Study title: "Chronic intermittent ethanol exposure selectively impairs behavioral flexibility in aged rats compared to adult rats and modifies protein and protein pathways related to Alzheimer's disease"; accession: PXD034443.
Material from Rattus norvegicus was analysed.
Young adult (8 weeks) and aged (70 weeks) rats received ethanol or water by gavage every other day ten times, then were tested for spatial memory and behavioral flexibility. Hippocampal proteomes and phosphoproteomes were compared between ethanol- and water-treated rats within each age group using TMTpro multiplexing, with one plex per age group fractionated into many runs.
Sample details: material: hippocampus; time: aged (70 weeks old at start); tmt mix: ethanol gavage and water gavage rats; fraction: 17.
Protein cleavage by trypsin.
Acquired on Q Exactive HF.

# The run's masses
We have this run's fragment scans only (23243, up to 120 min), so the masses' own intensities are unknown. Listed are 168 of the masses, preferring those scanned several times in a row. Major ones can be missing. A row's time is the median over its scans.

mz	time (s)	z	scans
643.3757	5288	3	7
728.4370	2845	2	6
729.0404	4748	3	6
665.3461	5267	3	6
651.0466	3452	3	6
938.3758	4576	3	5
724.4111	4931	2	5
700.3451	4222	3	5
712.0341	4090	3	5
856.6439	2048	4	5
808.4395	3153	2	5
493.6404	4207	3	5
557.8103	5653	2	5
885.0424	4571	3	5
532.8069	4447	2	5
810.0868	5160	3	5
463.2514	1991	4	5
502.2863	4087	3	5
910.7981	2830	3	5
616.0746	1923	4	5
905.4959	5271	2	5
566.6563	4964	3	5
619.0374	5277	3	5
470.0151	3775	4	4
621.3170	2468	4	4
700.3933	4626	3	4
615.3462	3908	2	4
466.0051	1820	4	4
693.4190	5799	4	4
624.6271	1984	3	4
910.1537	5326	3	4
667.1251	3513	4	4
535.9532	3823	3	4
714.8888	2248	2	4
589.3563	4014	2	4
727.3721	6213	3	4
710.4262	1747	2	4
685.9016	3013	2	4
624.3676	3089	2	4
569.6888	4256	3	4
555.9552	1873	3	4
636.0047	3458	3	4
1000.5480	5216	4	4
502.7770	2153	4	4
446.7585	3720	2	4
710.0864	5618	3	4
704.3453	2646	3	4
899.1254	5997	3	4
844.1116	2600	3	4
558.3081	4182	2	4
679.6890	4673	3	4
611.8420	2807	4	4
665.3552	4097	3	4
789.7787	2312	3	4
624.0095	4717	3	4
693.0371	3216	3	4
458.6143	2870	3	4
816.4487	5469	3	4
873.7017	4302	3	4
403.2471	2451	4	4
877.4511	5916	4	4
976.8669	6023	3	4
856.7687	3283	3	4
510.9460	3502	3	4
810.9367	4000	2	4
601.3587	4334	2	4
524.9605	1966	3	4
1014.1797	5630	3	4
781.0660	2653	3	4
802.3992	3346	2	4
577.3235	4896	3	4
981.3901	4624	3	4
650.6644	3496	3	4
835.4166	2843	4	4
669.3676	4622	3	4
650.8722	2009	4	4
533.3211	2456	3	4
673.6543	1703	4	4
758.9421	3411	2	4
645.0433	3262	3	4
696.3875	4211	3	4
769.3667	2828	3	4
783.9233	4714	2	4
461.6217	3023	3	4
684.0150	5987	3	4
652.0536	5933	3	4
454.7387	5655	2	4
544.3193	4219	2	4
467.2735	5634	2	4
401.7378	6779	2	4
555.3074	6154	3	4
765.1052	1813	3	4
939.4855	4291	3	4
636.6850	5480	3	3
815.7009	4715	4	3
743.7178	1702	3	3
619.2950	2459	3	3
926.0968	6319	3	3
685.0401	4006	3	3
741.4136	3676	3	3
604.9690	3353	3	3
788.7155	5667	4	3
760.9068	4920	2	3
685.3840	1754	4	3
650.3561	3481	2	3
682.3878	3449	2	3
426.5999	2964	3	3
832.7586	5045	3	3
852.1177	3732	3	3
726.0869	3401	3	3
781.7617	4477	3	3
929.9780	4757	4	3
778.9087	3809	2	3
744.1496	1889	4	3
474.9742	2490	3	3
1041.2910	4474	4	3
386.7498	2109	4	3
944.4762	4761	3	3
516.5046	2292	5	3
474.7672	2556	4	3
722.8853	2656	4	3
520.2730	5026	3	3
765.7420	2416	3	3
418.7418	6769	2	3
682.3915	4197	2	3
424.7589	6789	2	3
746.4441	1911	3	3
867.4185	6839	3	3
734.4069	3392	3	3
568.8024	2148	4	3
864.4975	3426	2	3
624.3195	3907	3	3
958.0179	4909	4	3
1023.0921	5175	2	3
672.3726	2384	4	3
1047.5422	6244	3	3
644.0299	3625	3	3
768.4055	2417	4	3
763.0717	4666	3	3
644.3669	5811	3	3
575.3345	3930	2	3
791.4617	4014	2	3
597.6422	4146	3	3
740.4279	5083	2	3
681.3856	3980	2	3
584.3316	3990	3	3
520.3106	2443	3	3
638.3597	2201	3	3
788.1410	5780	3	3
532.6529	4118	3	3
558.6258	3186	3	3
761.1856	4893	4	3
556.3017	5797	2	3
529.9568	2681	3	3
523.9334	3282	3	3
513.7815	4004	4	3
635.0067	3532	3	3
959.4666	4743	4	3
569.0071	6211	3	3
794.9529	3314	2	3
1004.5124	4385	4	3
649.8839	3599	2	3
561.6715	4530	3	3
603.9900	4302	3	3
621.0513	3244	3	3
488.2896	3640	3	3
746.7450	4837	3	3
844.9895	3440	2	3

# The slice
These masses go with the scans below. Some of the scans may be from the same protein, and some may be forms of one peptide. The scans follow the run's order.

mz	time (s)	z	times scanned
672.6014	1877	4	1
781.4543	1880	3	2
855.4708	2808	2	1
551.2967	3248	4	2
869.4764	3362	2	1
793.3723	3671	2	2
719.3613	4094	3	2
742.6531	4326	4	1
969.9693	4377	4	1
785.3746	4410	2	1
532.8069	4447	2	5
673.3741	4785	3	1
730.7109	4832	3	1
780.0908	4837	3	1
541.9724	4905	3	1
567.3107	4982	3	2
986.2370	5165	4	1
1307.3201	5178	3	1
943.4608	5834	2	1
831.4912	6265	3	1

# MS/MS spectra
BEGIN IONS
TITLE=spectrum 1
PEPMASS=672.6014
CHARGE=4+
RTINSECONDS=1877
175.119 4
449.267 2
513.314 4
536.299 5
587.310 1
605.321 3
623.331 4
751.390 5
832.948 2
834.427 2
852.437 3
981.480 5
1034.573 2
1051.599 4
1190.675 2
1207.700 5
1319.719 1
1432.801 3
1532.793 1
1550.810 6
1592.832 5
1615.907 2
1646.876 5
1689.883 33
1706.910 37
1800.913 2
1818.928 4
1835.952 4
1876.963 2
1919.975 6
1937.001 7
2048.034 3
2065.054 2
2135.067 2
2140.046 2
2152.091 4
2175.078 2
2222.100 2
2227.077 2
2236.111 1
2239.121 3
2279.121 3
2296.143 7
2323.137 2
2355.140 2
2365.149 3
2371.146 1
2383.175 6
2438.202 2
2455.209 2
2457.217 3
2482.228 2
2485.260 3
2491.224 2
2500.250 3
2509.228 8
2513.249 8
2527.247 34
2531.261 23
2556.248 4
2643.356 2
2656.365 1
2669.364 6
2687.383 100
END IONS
Peak labels: 175.119 y1 +R, 513.314 y4 +PLQ, 1051.599 y9, 1207.700 y10 +R, 1706.910 y14, 1835.952 y15 +E, 1937.001 y16 +T, 2065.054 y17 +Q, 2152.091 y18 +S, 2239.121 y19 +S, 2296.143 y20 +G, 449.267 b2 +(+304.21)-SG, 536.299 b3 +S, 623.331 b4 +S, 751.390 b5 +Q, 852.437 b6 +T, 981.480 b7 +E, 2175.078 b17, 2513.249 b20 +PLQ, 1034.573 y9-NH3, 1190.675 y10-NH3, 1319.719 y11-NH3, 1432.801 y12-NH3, 1592.832 y13-NH3, 1689.883 y14-NH3, 1818.928 y15-NH3, 1919.975 y16-NH3, 2048.034 y17-NH3, 2135.067 y18-NH3, 2222.100 y19-NH3, 2279.121 y20-NH3, 605.321 b4-H2O, 834.427 b6-H2O, 2485.260 a20, 2687.383 prec
Candidate peptides:
1. (+304.21)-SGSSQTEPC(+57.02)LERPSPTRPLQR - very high, 99%

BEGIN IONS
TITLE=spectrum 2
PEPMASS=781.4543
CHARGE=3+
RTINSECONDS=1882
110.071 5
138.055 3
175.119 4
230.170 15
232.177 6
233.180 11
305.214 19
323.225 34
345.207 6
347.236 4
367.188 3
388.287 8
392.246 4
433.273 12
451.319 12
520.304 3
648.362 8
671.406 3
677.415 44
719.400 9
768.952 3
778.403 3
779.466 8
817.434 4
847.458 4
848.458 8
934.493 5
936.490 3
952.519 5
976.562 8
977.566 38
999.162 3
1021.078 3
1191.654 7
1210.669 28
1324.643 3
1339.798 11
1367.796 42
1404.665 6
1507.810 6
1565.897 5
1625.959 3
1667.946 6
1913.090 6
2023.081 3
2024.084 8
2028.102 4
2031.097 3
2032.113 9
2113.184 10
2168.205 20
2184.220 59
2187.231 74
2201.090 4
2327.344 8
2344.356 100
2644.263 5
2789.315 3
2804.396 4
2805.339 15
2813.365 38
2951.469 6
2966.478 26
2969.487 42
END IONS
Peak labels: 451.319 y1 +K(+304.21), 677.415 y3 +PE, 976.562 y6 +PTT, 433.273 b1 +(+304.21)-Q, 520.304 b2 +S, 648.362 b3 +Q, 719.400 b4 +A, 847.458 b5 +Q, 934.493 b6 +S, 305.214 intact tag
Candidate peptides:
1. (+304.21)-QSQAQSK(+304.21)PTTPEK(+304.21) - high, 90%

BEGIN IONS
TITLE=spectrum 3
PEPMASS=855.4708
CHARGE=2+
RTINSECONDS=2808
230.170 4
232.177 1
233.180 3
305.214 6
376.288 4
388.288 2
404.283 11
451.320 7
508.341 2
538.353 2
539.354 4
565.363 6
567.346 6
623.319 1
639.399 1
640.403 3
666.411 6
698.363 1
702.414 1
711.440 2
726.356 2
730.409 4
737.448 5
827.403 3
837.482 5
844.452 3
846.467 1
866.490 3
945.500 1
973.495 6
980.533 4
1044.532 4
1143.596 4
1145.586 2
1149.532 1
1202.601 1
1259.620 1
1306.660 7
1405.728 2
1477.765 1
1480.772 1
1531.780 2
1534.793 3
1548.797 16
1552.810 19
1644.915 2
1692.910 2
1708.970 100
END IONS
Peak labels: 451.320 y1 +K(+304.21), 508.341 y2 +G, 565.363 y3 +G, 666.411 y4 +T, 737.448 y5 +A, 866.490 y6 +E, 980.533 y7 +N, 1143.596 y8 +Y, 1306.660 y9 +Y, 404.283 b1 +(+304.21)-V, 567.346 b2 +Y, 730.409 b3 +Y, 844.452 b4 +N, 973.495 b5 +E, 1044.532 b6 +A, 1145.586 b7 +T, 1202.601 b8 +G, 1259.620 b9 +G, 376.288 a1, 539.354 a2, 702.414 a3, 945.500 a5, 846.467 prec-H2O++, 305.214 intact tag
Candidate peptides:
1. (+304.21)-VYYNEATGGK(+304.21) - very high, 99%

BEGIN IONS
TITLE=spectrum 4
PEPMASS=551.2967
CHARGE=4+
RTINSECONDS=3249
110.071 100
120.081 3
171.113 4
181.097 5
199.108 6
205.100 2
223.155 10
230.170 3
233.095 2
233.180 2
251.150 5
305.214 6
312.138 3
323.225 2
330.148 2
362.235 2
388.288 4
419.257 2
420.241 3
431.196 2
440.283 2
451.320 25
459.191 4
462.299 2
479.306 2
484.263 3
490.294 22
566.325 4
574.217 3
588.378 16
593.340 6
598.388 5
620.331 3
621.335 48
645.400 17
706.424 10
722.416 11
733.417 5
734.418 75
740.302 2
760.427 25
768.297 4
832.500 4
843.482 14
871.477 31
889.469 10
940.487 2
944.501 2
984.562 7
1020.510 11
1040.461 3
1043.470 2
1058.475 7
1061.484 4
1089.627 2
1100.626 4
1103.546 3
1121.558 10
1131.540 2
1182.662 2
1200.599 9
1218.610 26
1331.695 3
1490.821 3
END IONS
Peak labels: 451.320 y1 +K(+304.21), 588.378 y2 +H, 645.400 y3 +G, 760.427 y4 +N(+0.98), 889.469 y5 +E, 1020.510 y6 +M, 1121.558 y7 +T, 1218.610 y8 +P, 1331.695 y9 +I, 362.235 b1 +(+304.21)-G, 490.294 b2 +Q, 621.335 b3 +M, 734.418 b4 +L, 871.477 b5 +H, 984.562 b6 +I, 1182.662 b8 +PT, 1103.546 y7-H2O, 1200.599 y8-H2O, 462.299 a2, 593.340 a3, 706.424 a4, 843.482 a5, 171.113 internal PT-CO, 181.097 internal PT-H2O, 199.108 internal PT, 205.100 internal TM-CO, 223.155 internal LH-CO, 233.095 internal TM, 251.150 internal LH, 312.138 internal PTM-H2O, 330.148 internal PTM, 459.191 internal PTME, 574.217 internal PTMEN(+0.98), 110.071 imm(H), 305.214 intact tag
Candidate peptides:
1. (+304.21)-GQMLHIPTMEN(+0.98)GHK(+304.21) - very high, 99%

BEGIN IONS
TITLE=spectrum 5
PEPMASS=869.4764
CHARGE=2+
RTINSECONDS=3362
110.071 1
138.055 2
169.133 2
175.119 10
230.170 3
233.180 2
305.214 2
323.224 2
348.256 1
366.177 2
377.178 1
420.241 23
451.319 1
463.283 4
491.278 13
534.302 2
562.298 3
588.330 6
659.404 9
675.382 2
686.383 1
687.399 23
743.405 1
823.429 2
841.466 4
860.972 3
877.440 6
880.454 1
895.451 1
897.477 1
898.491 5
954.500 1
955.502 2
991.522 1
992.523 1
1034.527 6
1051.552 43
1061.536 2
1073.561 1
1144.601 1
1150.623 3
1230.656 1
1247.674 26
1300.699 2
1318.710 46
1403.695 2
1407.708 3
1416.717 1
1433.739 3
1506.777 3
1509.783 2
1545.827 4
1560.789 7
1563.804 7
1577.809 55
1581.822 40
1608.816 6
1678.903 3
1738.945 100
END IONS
Peak labels: 175.119 y1 +R, 377.178 y3 +SD, 686.383 y6 +PVL, 743.405 y7 +G, 897.477 y9 +GP, 954.500 y10 +G, 1051.552 y11 +P, 1150.623 y12 +V, 1247.674 y13 +P, 1318.710 y14 +A, 420.241 b1 +(+304.21)-D, 491.278 b2 +A, 588.330 b3 +P, 687.399 b4 +V, 841.466 b6 +PG, 898.491 b7 +G, 823.429 y8-NH3, 880.454 y9-NH3, 1034.527 y11-NH3, 1300.699 y14-H2O, 1545.827 b14-H2O, 463.283 a2, 659.404 a4, 366.177 internal PGGPG, 305.214 intact tag, 955.502 y10 M+1
Candidate peptides:
1. (+304.21)-DAPVPGGPGPVLSDR - very high, 99%

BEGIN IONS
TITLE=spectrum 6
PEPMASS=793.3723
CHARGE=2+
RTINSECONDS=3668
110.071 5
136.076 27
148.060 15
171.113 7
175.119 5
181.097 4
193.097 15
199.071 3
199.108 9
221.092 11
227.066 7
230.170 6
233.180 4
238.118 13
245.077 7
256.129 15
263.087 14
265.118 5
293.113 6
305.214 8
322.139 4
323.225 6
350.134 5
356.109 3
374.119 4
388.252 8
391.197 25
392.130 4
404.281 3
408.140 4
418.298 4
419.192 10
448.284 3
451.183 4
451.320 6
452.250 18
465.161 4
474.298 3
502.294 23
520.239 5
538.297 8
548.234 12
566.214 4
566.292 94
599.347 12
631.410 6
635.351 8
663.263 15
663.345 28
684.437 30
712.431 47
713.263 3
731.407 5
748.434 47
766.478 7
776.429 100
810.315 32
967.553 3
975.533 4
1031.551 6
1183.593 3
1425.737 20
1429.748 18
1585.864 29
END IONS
Peak labels: 148.060 y1 +E, 263.087 y2 +D, 392.130 y3 +E, 713.263 y6 +TGY, 810.315 y7 +P, 452.250 b1 +(+304.21)-M(+15.99), 566.292 b2 +N, 663.345 b3 +P, 776.429 b4 +L, 1031.551 b7 +PTG, 245.077 y2-H2O, 374.119 y3-H2O, 502.294 b2-CH4SO, 599.347 b3-CH4SO, 712.431 b4-CH4SO, 967.553 b7-CH4SO, 538.297 a2, 635.351 a3, 748.434 a4, 171.113 internal PT-CO, 181.097 internal PT-H2O, 193.097 internal GY-CO, 199.108 internal PT, 221.092 internal GY, 238.118 internal PTG-H2O, 256.129 internal PTG, 265.118 internal YE-CO, 293.113 internal YE, 322.139 internal TGY, 350.134 internal GYE, 408.140 internal YED, 419.192 internal PTGY, 451.183 internal TGYE, 465.161 internal GYED, 548.234 internal PTGYE, 663.263 internal PTGYED, 136.076 imm(Y), 305.214 intact tag
Candidate peptides:
1. (+304.21)-M(+15.99)NPLPTGYEDE - very high, 99%

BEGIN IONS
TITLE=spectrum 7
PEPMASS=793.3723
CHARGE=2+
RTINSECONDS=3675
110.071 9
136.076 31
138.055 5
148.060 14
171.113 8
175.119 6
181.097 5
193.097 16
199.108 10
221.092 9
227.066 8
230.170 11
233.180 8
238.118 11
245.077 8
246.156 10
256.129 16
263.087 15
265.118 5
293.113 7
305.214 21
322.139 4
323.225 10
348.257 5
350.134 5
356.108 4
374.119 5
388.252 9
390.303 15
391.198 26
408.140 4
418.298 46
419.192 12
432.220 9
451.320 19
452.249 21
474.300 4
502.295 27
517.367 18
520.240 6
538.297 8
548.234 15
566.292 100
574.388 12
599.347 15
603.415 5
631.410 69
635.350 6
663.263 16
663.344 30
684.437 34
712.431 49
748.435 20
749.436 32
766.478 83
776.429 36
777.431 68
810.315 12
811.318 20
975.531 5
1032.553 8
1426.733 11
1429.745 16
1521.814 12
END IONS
The same precursor as scan 6 and at about the same time. Shared peaks include that scan's b1, b2, b3, b4, y1, y2 and y7.
Peak labels: 148.060 y1 +E, 263.087 y2 +D, 810.315 y7, 452.249 b1 +(+304.21)-M(+15.99), 566.292 b2 +N, 663.344 b3 +P, 776.429 b4 +L, 245.077 y2-H2O, 374.119 y3-H2O, 502.295 b2-CH4SO, 599.347 b3-CH4SO, 712.431 b4-CH4SO, 538.297 a2, 635.350 a3, 748.435 a4, 238.118 internal PTG-H2O, 256.129 internal PTG, 322.139 internal TGY, 350.134 internal GYE, 408.140 internal YED, 419.192 internal PTGY, 548.234 internal PTGYE, 663.263 internal PTGYED, 136.076 imm(Y), 305.214 intact tag
Candidate peptides:
1. (+304.21)-M(+15.99)NPLPTGYEDE - very high, 99%

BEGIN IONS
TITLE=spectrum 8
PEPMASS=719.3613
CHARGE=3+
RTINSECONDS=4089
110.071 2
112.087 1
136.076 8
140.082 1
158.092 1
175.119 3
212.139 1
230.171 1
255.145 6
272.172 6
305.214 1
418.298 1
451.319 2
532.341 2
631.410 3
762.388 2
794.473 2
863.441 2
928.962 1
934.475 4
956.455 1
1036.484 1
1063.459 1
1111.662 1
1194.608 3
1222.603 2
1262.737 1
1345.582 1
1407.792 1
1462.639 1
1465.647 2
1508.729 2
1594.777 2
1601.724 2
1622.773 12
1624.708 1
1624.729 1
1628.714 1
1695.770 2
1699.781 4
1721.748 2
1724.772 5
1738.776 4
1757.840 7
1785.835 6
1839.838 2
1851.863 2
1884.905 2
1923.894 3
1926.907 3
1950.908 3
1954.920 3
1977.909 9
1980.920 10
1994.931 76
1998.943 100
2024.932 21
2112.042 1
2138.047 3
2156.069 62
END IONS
Peak labels: 175.119 y1 +R, 272.172 y2 +P, 762.388 y7, 863.441 y8 +T, 934.475 y9 +A, 1624.729 y14, 1738.776 y15 +N, 418.298 b1 +(+304.21)-I, 532.341 b2 +N, 631.410 b3 +V, 794.473 b4 +Y, 1222.603 b7 +YNE(+21.98), 1508.729 b11, 1622.773 b12 +N, 1785.835 b13 +Y, 1884.905 b14 +V, 158.092 y1-NH3, 255.145 y2-NH3, 1345.582 y12-NH3, 1721.748 y15-NH3, 1194.608 a7, 1594.777 a12, 1757.840 a13, 2156.069 prec, 112.087 imm(R-NH3), 136.076 imm(Y), 305.214 intact tag
Candidate peptides:
1. (+304.21)-INVYYNEATGGNYVPR with a sodium ion in place of a proton (+21.982 Da); the site is not settled - high, 90%

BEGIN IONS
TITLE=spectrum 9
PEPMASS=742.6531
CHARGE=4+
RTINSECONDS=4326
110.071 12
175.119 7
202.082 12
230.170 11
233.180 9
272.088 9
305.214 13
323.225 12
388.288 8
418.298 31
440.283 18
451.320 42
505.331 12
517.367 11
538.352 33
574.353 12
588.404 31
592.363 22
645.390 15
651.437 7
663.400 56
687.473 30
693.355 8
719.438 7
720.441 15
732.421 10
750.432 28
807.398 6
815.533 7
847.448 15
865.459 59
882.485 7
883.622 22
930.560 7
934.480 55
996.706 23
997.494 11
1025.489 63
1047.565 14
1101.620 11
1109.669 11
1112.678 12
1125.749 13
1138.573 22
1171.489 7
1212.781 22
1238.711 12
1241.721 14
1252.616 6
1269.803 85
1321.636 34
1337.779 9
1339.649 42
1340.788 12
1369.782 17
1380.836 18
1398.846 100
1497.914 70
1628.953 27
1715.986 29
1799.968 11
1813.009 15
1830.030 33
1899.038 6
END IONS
Peak labels: 451.320 y1 +K(+304.21), 883.622 y2 +K(+304.21), 996.706 y3 +L, 1125.749 y4 +E, 1212.781 y5 +S, 1269.803 y6 +G, 1398.846 y7 +E, 1497.914 y8 +V, 1628.953 y9 +M, 1715.986 y10 +S, 1830.030 y11 +N, 418.298 b1 +(+304.21)-I, 505.331 b2 +S, 592.363 b3 +S, 663.400 b4 +A, 750.432 b5 +S, 865.459 b6 +D, 1025.489 b7 +C(+57.02), 1138.573 b8 +I, 1252.616 b9 +N, 1339.649 b10 +S, 1380.836 y7-H2O, 1813.009 y11-NH3, 574.353 b3-H2O, 645.390 b4-H2O, 732.421 b5-H2O, 847.448 b6-H2O, 1321.636 b10-H2O, 997.494 a7, 202.082 internal NS, 305.214 intact tag
Candidate peptides:
1. (+304.21)-ISSASDC(+57.02)INSMVEGSELK(+304.21)K(+304.21) - very high, 99%

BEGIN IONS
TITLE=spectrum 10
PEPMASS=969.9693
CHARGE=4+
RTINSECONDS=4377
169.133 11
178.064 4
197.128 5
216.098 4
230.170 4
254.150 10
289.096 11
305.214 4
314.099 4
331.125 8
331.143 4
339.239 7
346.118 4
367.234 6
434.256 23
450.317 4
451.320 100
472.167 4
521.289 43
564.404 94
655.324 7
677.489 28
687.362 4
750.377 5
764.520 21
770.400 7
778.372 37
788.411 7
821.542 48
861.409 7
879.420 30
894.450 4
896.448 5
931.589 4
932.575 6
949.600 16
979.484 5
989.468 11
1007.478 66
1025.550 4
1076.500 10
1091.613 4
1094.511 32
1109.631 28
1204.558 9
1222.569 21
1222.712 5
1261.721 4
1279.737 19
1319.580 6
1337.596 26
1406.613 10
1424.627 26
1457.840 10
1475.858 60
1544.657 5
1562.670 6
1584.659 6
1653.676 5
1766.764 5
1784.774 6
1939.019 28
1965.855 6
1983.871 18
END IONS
Peak labels: 451.320 y1 +K(+304.21), 564.404 y2 +I, 677.489 y3 +L, 764.520 y4 +S, 821.542 y5 +G, 949.600 y6 +Q, 1109.631 y7 +C(+57.02), 1222.712 y8 +L, 1279.737 y9 +G, 1475.858 y11 +PV, 434.256 b1 +(+304.21)-E, 521.289 b2 +S, 778.372 b4 +PC(+57.02), 879.420 b5 +T, 1007.478 b6 +Q, 1094.511 b7 +S, 1222.569 b8 +Q, 1337.596 b9 +D, 1424.627 b10 +S, 1584.659 b11 +C(+57.02), 1784.774 b13 +SL, 1983.871 b15 +QA, 931.589 y6-H2O, 932.575 y6-NH3, 1091.613 y7-H2O, 1261.721 y9-H2O, 1457.840 y11-H2O, 861.409 b5-H2O, 989.468 b6-H2O, 1076.500 b7-H2O, 1204.558 b8-H2O, 1319.580 b9-H2O, 1406.613 b10-H2O, 1653.676 b12-H2O, 1766.764 b13-H2O, 1965.855 b15-H2O, 750.377 a4, 979.484 a6, 169.133 internal PV-CO, 197.128 internal PV, 216.098 internal QS, 254.150 internal PVG, 289.096 internal C(+57.02)Q, 331.125 internal SQD, 331.143 internal GLC(+57.02), 346.118 internal C(+57.02)QG, 367.234 internal PVGL, 655.324 internal PVGLC(+57.02)Q, 305.214 intact tag
Candidate peptides:
1. (+304.21)-ESPC(+57.02)TQSQDSC(+57.02)SLQASDSEPVGLC(+57.02)QGSLIK(+304.21) - very high, 99%

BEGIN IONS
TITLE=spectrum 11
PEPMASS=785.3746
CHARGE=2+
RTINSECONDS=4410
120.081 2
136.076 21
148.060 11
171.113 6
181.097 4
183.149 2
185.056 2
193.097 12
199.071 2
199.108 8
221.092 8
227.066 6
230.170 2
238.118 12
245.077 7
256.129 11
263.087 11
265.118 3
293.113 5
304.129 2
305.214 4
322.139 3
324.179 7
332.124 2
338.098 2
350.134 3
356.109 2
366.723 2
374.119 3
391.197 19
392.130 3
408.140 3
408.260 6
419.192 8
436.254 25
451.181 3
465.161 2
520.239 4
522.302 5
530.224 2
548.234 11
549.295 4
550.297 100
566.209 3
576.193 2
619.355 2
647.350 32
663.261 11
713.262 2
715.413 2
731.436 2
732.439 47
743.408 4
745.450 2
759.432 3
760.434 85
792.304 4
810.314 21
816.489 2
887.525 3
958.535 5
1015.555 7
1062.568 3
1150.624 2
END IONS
Compared with scan 6, this peptide measures about 16.00 Da lighter. The peaks in common include that scan's y1, y2, y3, y6 and y7. Shifted by that mass: that scan's b1 to 436.254, b2 to 550.297, b3 to 647.350, b4 to 760.434, b7 to 1015.555.
Peak labels: 148.060 y1 +E, 263.087 y2 +D, 392.130 y3 +E, 713.262 y6 +TGY, 810.314 y7 +P, 436.254 b1 +(+304.21)-M, 550.297 b2 +N, 647.350 b3 +P, 760.434 b4 +L, 958.535 b6 +PT, 1015.555 b7 +G, 245.077 y2-H2O, 374.119 y3-H2O, 792.304 y7-H2O, 743.408 b4-NH3, 408.260 a1, 522.302 a2, 619.355 a3, 732.439 a4, 171.113 internal PT-CO, 181.097 internal PT-H2O, 193.097 internal GY-CO, 199.108 internal PT, 221.092 internal GY, 238.118 internal PTG-H2O, 256.129 internal PTG, 265.118 internal YE-CO, 293.113 internal YE, 304.129 internal TGY-H2O, 322.139 internal TGY, 332.124 internal GYE-H2O, 350.134 internal GYE, 408.140 internal YED, 419.192 internal PTGY, 451.181 internal TGYE, 465.161 internal GYED, 548.234 internal PTGYE, 663.261 internal PTGYED, 136.076 imm(Y), 305.214 intact tag
Candidate peptides:
1. (+304.21)-MNPLPTGYEDE - very high, 99%

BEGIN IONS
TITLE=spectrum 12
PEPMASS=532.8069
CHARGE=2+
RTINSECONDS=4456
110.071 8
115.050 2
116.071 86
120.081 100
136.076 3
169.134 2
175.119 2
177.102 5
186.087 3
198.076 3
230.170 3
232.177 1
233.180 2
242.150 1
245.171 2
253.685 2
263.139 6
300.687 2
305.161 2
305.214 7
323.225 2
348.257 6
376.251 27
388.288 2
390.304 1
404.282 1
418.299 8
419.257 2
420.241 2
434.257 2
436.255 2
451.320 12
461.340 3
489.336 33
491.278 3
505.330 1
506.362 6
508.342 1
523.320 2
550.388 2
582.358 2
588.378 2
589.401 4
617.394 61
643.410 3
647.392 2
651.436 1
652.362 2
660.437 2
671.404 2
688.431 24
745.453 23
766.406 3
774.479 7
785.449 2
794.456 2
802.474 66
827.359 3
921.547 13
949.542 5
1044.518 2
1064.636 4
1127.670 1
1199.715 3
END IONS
Peak labels: 116.071 y1 +P, 263.139 y2 +F, 376.251 b1 +(+304.21)-A, 489.336 b2 +L, 617.394 b3 +Q, 688.431 b4 +A, 745.453 b5 +G, 802.474 b6 +G, 949.542 b7 +F, 671.404 b4-NH3, 785.449 b6-NH3, 348.257 a1, 461.340 a2, 589.401 a3, 660.437 a4, 774.479 a6, 921.547 a7, 115.050 internal GG, 186.087 internal AGG, 242.150 internal LQ, 120.081 imm(F), 305.214 intact tag
Candidate peptides:
1. (+304.21)-ALQAGGFP - very high, 99%

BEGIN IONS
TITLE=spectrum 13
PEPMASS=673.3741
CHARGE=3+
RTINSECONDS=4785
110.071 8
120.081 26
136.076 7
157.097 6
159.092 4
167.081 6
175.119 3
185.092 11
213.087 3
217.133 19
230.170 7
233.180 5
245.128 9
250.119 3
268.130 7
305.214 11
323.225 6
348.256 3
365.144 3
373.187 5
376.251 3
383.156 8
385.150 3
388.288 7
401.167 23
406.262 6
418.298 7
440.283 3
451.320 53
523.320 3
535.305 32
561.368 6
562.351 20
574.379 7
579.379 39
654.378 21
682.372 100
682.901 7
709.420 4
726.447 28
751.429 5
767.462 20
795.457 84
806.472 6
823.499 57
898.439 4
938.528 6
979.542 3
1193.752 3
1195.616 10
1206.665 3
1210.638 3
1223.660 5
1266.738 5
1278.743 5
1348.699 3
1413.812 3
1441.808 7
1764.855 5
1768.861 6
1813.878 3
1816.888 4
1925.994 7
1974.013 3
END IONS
Peak labels: 451.320 y1 +K(+304.21), 579.379 y2 +Q, 726.447 y3 +F, 823.499 y4 +P, 938.528 y5 +D, 1223.660 y8 +PST, 406.262 b1 +(+304.21)-T, 535.305 b2 +E, 682.372 b3 +F, 795.457 b4 +I, 979.542 b6 +PS, 1195.616 b8 +TD, 561.368 y2-H2O, 562.351 y2-NH3, 709.420 y3-NH3, 806.472 y4-NH3, 654.378 a3, 767.462 a4, 157.097 internal PS-CO, 167.081 internal PS-H2O, 185.092 internal PS, 213.087 internal DP, 217.133 internal PF-CO, 245.128 internal PF, 373.187 internal PFQ, 401.167 internal PSTD, 120.081 imm(F), 305.214 intact tag
Candidate peptides:
1. (+304.21)-TEFIPSTDPFQK(+304.21) - very high, 99%

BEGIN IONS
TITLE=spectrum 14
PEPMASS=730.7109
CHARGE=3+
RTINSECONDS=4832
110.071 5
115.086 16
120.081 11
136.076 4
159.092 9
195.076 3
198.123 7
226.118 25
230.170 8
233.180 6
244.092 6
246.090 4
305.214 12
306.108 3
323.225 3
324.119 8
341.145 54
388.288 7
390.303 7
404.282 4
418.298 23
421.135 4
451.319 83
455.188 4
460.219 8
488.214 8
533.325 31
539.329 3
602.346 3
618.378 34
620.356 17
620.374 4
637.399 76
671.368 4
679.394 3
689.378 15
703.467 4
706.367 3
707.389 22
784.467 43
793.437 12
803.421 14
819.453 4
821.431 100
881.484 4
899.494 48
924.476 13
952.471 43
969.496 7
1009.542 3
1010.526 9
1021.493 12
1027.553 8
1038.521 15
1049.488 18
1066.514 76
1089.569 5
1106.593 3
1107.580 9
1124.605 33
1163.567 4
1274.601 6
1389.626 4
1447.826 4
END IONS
Peak labels: 451.319 y1 +K(+304.21), 637.399 y2 +W, 784.467 y3 +F, 899.494 y4 +D, 1027.553 y5 +Q, 1124.605 y6 +P, 418.298 b1 +(+304.21)-I, 533.325 b2 +D, 620.356 b3 +S, 707.389 b4 +S, 821.431 b5 +N, 952.471 b6 +M, 1066.514 b7 +N, 1163.567 b8 +P, 620.374 y2-NH3, 881.484 y4-H2O, 1009.542 y5-H2O, 1010.526 y5-NH3, 1106.593 y6-H2O, 1107.580 y6-NH3, 602.346 b3-H2O, 689.378 b4-H2O, 803.421 b5-H2O, 1049.488 b7-NH3, 1274.601 b9-NH3, 1389.626 b10-NH3, 390.303 a1, 679.394 a4, 793.437 a5, 924.476 a6, 1038.521 a7, 198.123 internal PQ-CO, 226.118 internal PQ, 244.092 internal QD, 246.090 internal NM, 341.145 internal PQD, 455.188 internal NPQD, 488.214 internal PQDF, 120.081 imm(F), 159.092 imm(W), 305.214 intact tag
Candidate peptides:
1. (+304.21)-IDSSNMNPQDFWK(+304.21) - very high, 99%

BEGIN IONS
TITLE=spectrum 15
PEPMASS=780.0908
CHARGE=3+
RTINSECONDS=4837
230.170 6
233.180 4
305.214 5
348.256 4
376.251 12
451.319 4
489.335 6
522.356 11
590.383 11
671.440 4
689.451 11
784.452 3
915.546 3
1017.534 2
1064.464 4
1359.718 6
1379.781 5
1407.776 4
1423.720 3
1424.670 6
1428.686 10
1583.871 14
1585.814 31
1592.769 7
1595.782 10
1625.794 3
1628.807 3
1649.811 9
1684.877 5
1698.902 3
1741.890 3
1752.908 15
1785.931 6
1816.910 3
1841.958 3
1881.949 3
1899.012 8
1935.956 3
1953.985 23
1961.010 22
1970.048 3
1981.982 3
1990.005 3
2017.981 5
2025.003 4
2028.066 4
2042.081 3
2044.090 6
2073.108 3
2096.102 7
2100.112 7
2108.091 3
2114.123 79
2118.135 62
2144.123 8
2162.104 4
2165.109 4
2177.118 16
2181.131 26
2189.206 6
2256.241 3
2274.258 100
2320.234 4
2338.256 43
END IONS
Peak labels: -
Candidate peptides: no reliable match

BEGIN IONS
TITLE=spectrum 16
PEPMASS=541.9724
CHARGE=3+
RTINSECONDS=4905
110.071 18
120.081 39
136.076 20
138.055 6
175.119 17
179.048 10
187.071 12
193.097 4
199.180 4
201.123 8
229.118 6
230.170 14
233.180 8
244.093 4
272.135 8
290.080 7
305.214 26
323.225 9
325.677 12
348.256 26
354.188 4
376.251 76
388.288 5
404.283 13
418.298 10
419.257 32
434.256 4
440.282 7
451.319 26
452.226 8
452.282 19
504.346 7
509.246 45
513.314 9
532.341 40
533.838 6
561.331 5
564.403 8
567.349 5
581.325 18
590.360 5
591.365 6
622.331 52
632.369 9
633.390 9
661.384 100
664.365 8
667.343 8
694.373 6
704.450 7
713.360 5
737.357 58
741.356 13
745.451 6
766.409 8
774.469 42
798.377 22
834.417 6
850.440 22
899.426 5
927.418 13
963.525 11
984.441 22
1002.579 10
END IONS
Peak labels: 175.119 y1 +R, 452.226 y3 +YN, 509.246 y4 +G, 622.331 y5 +L, 737.357 y6 +D, 850.440 y7 +L, 963.525 y8 +L, 419.257 b1 +(+304.21)-N, 532.341 b2 +L, 661.384 b3 +E, 774.469 b4 +L, 1002.579 b6 +LD, 272.135 y2-NH3, 504.346 a2, 633.390 a3, 201.123 internal LD-CO, 229.118 internal LD, 136.076 imm(Y), 305.214 intact tag
Candidate peptides:
1. (+304.21)-NLELLDLGYNR - very high, 99%

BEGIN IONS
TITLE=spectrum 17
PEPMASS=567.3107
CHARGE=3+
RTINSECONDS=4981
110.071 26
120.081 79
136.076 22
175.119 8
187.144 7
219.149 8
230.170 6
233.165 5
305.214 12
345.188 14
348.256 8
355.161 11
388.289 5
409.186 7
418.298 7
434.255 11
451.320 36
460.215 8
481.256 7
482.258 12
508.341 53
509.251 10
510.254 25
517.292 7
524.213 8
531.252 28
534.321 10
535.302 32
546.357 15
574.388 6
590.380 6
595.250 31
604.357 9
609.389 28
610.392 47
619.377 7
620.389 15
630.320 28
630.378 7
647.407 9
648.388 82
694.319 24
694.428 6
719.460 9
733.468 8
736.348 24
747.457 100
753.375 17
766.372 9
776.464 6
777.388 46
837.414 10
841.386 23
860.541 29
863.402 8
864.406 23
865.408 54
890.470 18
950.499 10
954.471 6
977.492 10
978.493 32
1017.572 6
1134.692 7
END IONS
Peak labels: -
Candidate peptides: no confident match

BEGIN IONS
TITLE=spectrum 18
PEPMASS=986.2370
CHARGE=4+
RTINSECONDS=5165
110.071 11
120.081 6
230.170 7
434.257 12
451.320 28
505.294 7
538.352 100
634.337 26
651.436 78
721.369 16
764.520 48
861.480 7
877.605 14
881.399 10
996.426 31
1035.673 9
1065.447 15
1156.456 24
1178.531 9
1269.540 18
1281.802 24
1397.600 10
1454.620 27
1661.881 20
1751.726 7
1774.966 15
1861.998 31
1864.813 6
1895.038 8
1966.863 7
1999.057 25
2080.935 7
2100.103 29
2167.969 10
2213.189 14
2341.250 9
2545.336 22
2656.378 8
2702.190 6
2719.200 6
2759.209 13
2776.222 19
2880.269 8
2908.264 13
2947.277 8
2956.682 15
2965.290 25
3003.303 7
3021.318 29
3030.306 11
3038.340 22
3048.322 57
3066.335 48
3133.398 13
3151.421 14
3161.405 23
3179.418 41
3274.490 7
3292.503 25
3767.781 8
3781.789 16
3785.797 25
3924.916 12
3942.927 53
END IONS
Peak labels: -
Candidate peptides: unknown

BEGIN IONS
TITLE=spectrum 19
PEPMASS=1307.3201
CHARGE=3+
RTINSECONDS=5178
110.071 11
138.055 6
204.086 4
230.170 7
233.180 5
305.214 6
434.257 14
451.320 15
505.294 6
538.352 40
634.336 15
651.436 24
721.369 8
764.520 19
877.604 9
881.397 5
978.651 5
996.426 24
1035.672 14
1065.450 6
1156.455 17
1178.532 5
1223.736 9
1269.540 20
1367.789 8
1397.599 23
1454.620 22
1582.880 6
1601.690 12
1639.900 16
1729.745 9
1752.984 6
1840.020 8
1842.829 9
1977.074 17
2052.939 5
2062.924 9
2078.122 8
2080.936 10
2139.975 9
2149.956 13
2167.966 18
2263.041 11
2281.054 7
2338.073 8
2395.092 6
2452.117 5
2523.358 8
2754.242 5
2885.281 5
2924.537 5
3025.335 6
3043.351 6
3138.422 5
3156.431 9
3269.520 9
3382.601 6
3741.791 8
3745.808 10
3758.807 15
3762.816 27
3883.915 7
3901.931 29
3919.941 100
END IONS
Peak labels: 451.320 y1 +K(+304.21), 538.352 y2 +S, 651.436 y3 +I, 764.520 y4 +L, 877.604 y5 +L, 978.651 y6 +T, 1035.672 y7 +G, 1223.736 y9 +GM, 1367.789 y11 +GS, 1582.880 y14 +GGT, 1639.900 y15 +G, 1752.984 y16 +L, 1840.020 y17 +S, 1977.074 y18 +H, 2078.122 y19 +T, 2523.358 y23, 2924.537 y26 +C(+57.02)LQ, 434.257 b1 +(+304.21)-E, 505.294 b2 +A, 634.336 b3 +E, 721.369 b4 +S, 881.397 b5 +C(+57.02), 996.426 b6 +D, 1156.455 b7 +C(+57.02), 1269.540 b8 +L, 1397.599 b9 +Q, 1454.620 b10 +G, 1601.690 b11 +F, 1729.745 b12 +Q, 1842.829 b13 +L, 2080.936 b15 +TH, 2167.966 b16 +S, 2281.054 b17 +L, 2338.073 b18 +G, 2395.092 b19 +G, 2452.117 b20 +G, 2754.242 b24, 2885.281 b25 +M, 3043.351 b27 +GT, 3156.431 b28 +L, 3269.520 b29 +L, 3382.601 b30 +I, 2062.924 b15-H2O, 2149.956 b16-H2O, 2263.041 b17-H2O, 3025.335 b27-H2O, 3138.422 b28-H2O, 2052.939 a15, 2139.975 a16, 3919.941 prec, 110.071 imm(H), 305.214 intact tag
Candidate peptides:
1. (+304.21)-EAESC(+57.02)DC(+57.02)LQGFQLTHSLGGGTGSGMGTLLISK(+304.21) - very high, 99%

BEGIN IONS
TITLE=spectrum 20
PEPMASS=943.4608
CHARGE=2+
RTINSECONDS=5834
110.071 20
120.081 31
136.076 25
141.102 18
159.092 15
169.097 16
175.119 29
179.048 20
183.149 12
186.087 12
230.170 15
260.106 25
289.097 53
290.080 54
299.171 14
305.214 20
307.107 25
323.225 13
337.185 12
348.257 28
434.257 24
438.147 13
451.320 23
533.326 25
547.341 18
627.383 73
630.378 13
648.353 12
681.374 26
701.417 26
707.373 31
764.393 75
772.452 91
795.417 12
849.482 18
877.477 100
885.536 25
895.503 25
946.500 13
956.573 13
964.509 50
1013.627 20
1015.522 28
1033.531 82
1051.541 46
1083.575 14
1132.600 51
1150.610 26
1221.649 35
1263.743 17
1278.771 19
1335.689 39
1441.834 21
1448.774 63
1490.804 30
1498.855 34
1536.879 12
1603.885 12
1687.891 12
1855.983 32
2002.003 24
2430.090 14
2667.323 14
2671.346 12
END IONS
Peak labels: 179.048 y1 +C(+57.02), 307.107 y2 +Q, 438.147 y3 +M, 434.257 b1 +(+304.21)-E, 547.341 b2 +L, 707.373 b3 +C(+57.02), 764.393 b4 +G, 877.477 b5 +L, 964.509 b6 +S, 1051.541 b7 +S, 1150.610 b8 +V, 1221.649 b9 +A, 1335.689 b10 +N, 1448.774 b11 +L, 289.097 y2-H2O, 290.080 y2-NH3, 946.500 b6-H2O, 1033.531 b7-H2O, 1132.600 b8-H2O, 849.482 a5, 186.087 internal AN, 260.106 internal MQ, 299.171 internal ANL, 305.214 intact tag
Candidate peptides:
1. (+304.21)-ELC(+57.02)GLSSVANLMQC(+57.02) - very high, 99%

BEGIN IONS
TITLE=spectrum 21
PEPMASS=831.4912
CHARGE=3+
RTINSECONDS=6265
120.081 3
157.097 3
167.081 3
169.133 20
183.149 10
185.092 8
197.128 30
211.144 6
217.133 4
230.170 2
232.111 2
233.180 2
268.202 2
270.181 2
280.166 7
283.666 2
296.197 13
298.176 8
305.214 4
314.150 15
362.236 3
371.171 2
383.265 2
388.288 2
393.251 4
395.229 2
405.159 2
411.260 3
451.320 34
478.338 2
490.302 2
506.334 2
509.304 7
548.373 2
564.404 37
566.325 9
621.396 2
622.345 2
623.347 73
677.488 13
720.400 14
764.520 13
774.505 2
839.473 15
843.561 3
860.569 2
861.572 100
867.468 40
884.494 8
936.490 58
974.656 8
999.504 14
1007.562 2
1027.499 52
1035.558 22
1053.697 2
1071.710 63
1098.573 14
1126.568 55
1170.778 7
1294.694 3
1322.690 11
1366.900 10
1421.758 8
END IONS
Peak labels: 451.320 y1 +K(+304.21), 564.404 y2 +L, 677.488 y3 +I, 764.520 y4 +S, 861.572 y5 +P, 974.656 y6 +L, 1071.710 y7 +P, 1170.778 y8 +V, 1366.900 y10 +PV, 362.236 b1 +(+304.21)-G, 509.304 b2 +F, 566.325 b3 +G, 623.347 b4 +G, 720.400 b5 +P, 867.468 b6 +F, 1027.499 b7 +C(+57.02), 1126.568 b8 +V, 1322.690 b10 +PV, 1421.758 b11 +V, 843.561 y5-H2O, 1053.697 y7-H2O, 839.473 a6, 999.504 a7, 1098.573 a8, 1294.694 a10, 157.097 internal PS-CO, 167.081 internal PS-H2O, 169.133 internal VP-CO, 183.149 internal PL-CO, 185.092 internal PS, 197.128 internal VP, 211.144 internal PL, 280.166 internal LPS-H2O, 296.197 internal VPV, 298.176 internal LPS, 393.251 internal PVVP, 395.229 internal PLPS, 405.159 internal PFC(+57.02), 411.260 internal LPSI, 506.334 internal PVVPL, 621.396 internal PLPSIL, 120.081 imm(F), 305.214 intact tag
Candidate peptides:
1. (+304.21)-GFGGPFC(+57.02)VPVVPLPSILK(+304.21) - very high, 99%

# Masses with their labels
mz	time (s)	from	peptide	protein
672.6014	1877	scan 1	(+304.21)-SGSSQTEPC(+57.02)LERPSPTRPLQR	Dennd4b
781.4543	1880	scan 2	(+304.21)-QSQAQSK(+304.21)PTTPEK(+304.21)	Arfgef2
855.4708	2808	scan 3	(+304.21)-VYYNEATGGK(+304.21)	Tubb4b (or a close relative)
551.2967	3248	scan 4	(+304.21)-GQMLHIPTMEN(+0.98)GHK(+304.21)	Bcat1
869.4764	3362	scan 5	(+304.21)-DAPVPGGPGPVLSDR	Dennd4b
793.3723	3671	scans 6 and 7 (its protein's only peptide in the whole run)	(+304.21)-M(+15.99)NPLPTGYEDE	Cox6a1 (rests on one peptide)
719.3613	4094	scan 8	(+304.21)-INVYYNEATGGNYVPR with a sodium ion in place of a proton (+21.982 Da); the site is not settled	a variant or close relative of Tubb4b
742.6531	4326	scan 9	(+304.21)-ISSASDC(+57.02)INSMVEGSELK(+304.21)K(+304.21)	Plcl2
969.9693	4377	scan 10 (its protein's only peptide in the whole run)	(+304.21)-ESPC(+57.02)TQSQDSC(+57.02)SLQASDSEPVGLC(+57.02)QGSLIK(+304.21)	Fetub (rests on one peptide)
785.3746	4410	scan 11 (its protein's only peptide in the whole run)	(+304.21)-MNPLPTGYEDE	Cox6a1 (rests on one peptide)
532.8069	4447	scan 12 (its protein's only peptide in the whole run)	(+304.21)-ALQAGGFP	Dnm1 (rests on one peptide)
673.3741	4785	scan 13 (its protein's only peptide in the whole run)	(+304.21)-TEFIPSTDPFQK(+304.21)	Ccdc134 (rests on one peptide)
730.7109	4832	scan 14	(+304.21)-IDSSNMNPQDFWK(+304.21)	Plcl2
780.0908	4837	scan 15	no label	-
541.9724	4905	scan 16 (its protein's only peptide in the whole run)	(+304.21)-NLELLDLGYNR	Lrrtm3 (rests on one peptide)
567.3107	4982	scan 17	no label	-
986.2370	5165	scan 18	no label	-
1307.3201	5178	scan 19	(+304.21)-EAESC(+57.02)DC(+57.02)LQGFQLTHSLGGGTGSGMGTLLISK(+304.21)	Tubb4b (or a close relative)
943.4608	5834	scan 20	(+304.21)-ELC(+57.02)GLSSVANLMQC(+57.02)	Plcl2
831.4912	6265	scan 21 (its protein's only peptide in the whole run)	(+304.21)-GFGGPFC(+57.02)VPVVPLPSILK(+304.21)	Reln (rests on one peptide)

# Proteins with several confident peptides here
- Scans 1 and 5: 2 peptides of DENN domain containing 4B (Dennd4b, F1LTT7). These scans cover residues 932-952 and 1237-1251 of its 1514 residues.
- Scans 3, 8 and 19: 3 peptides of Tubulin beta-4B chain (Tubb4b, Q6P9T8) or of its close relatives.
- Scans 9, 14 and 20: 3 peptides of Phosphoinositide phospholipase C (Plcl2, F1M324). These scans cover residues 134-152, 683-695 and 947-960 of its 1128 residues.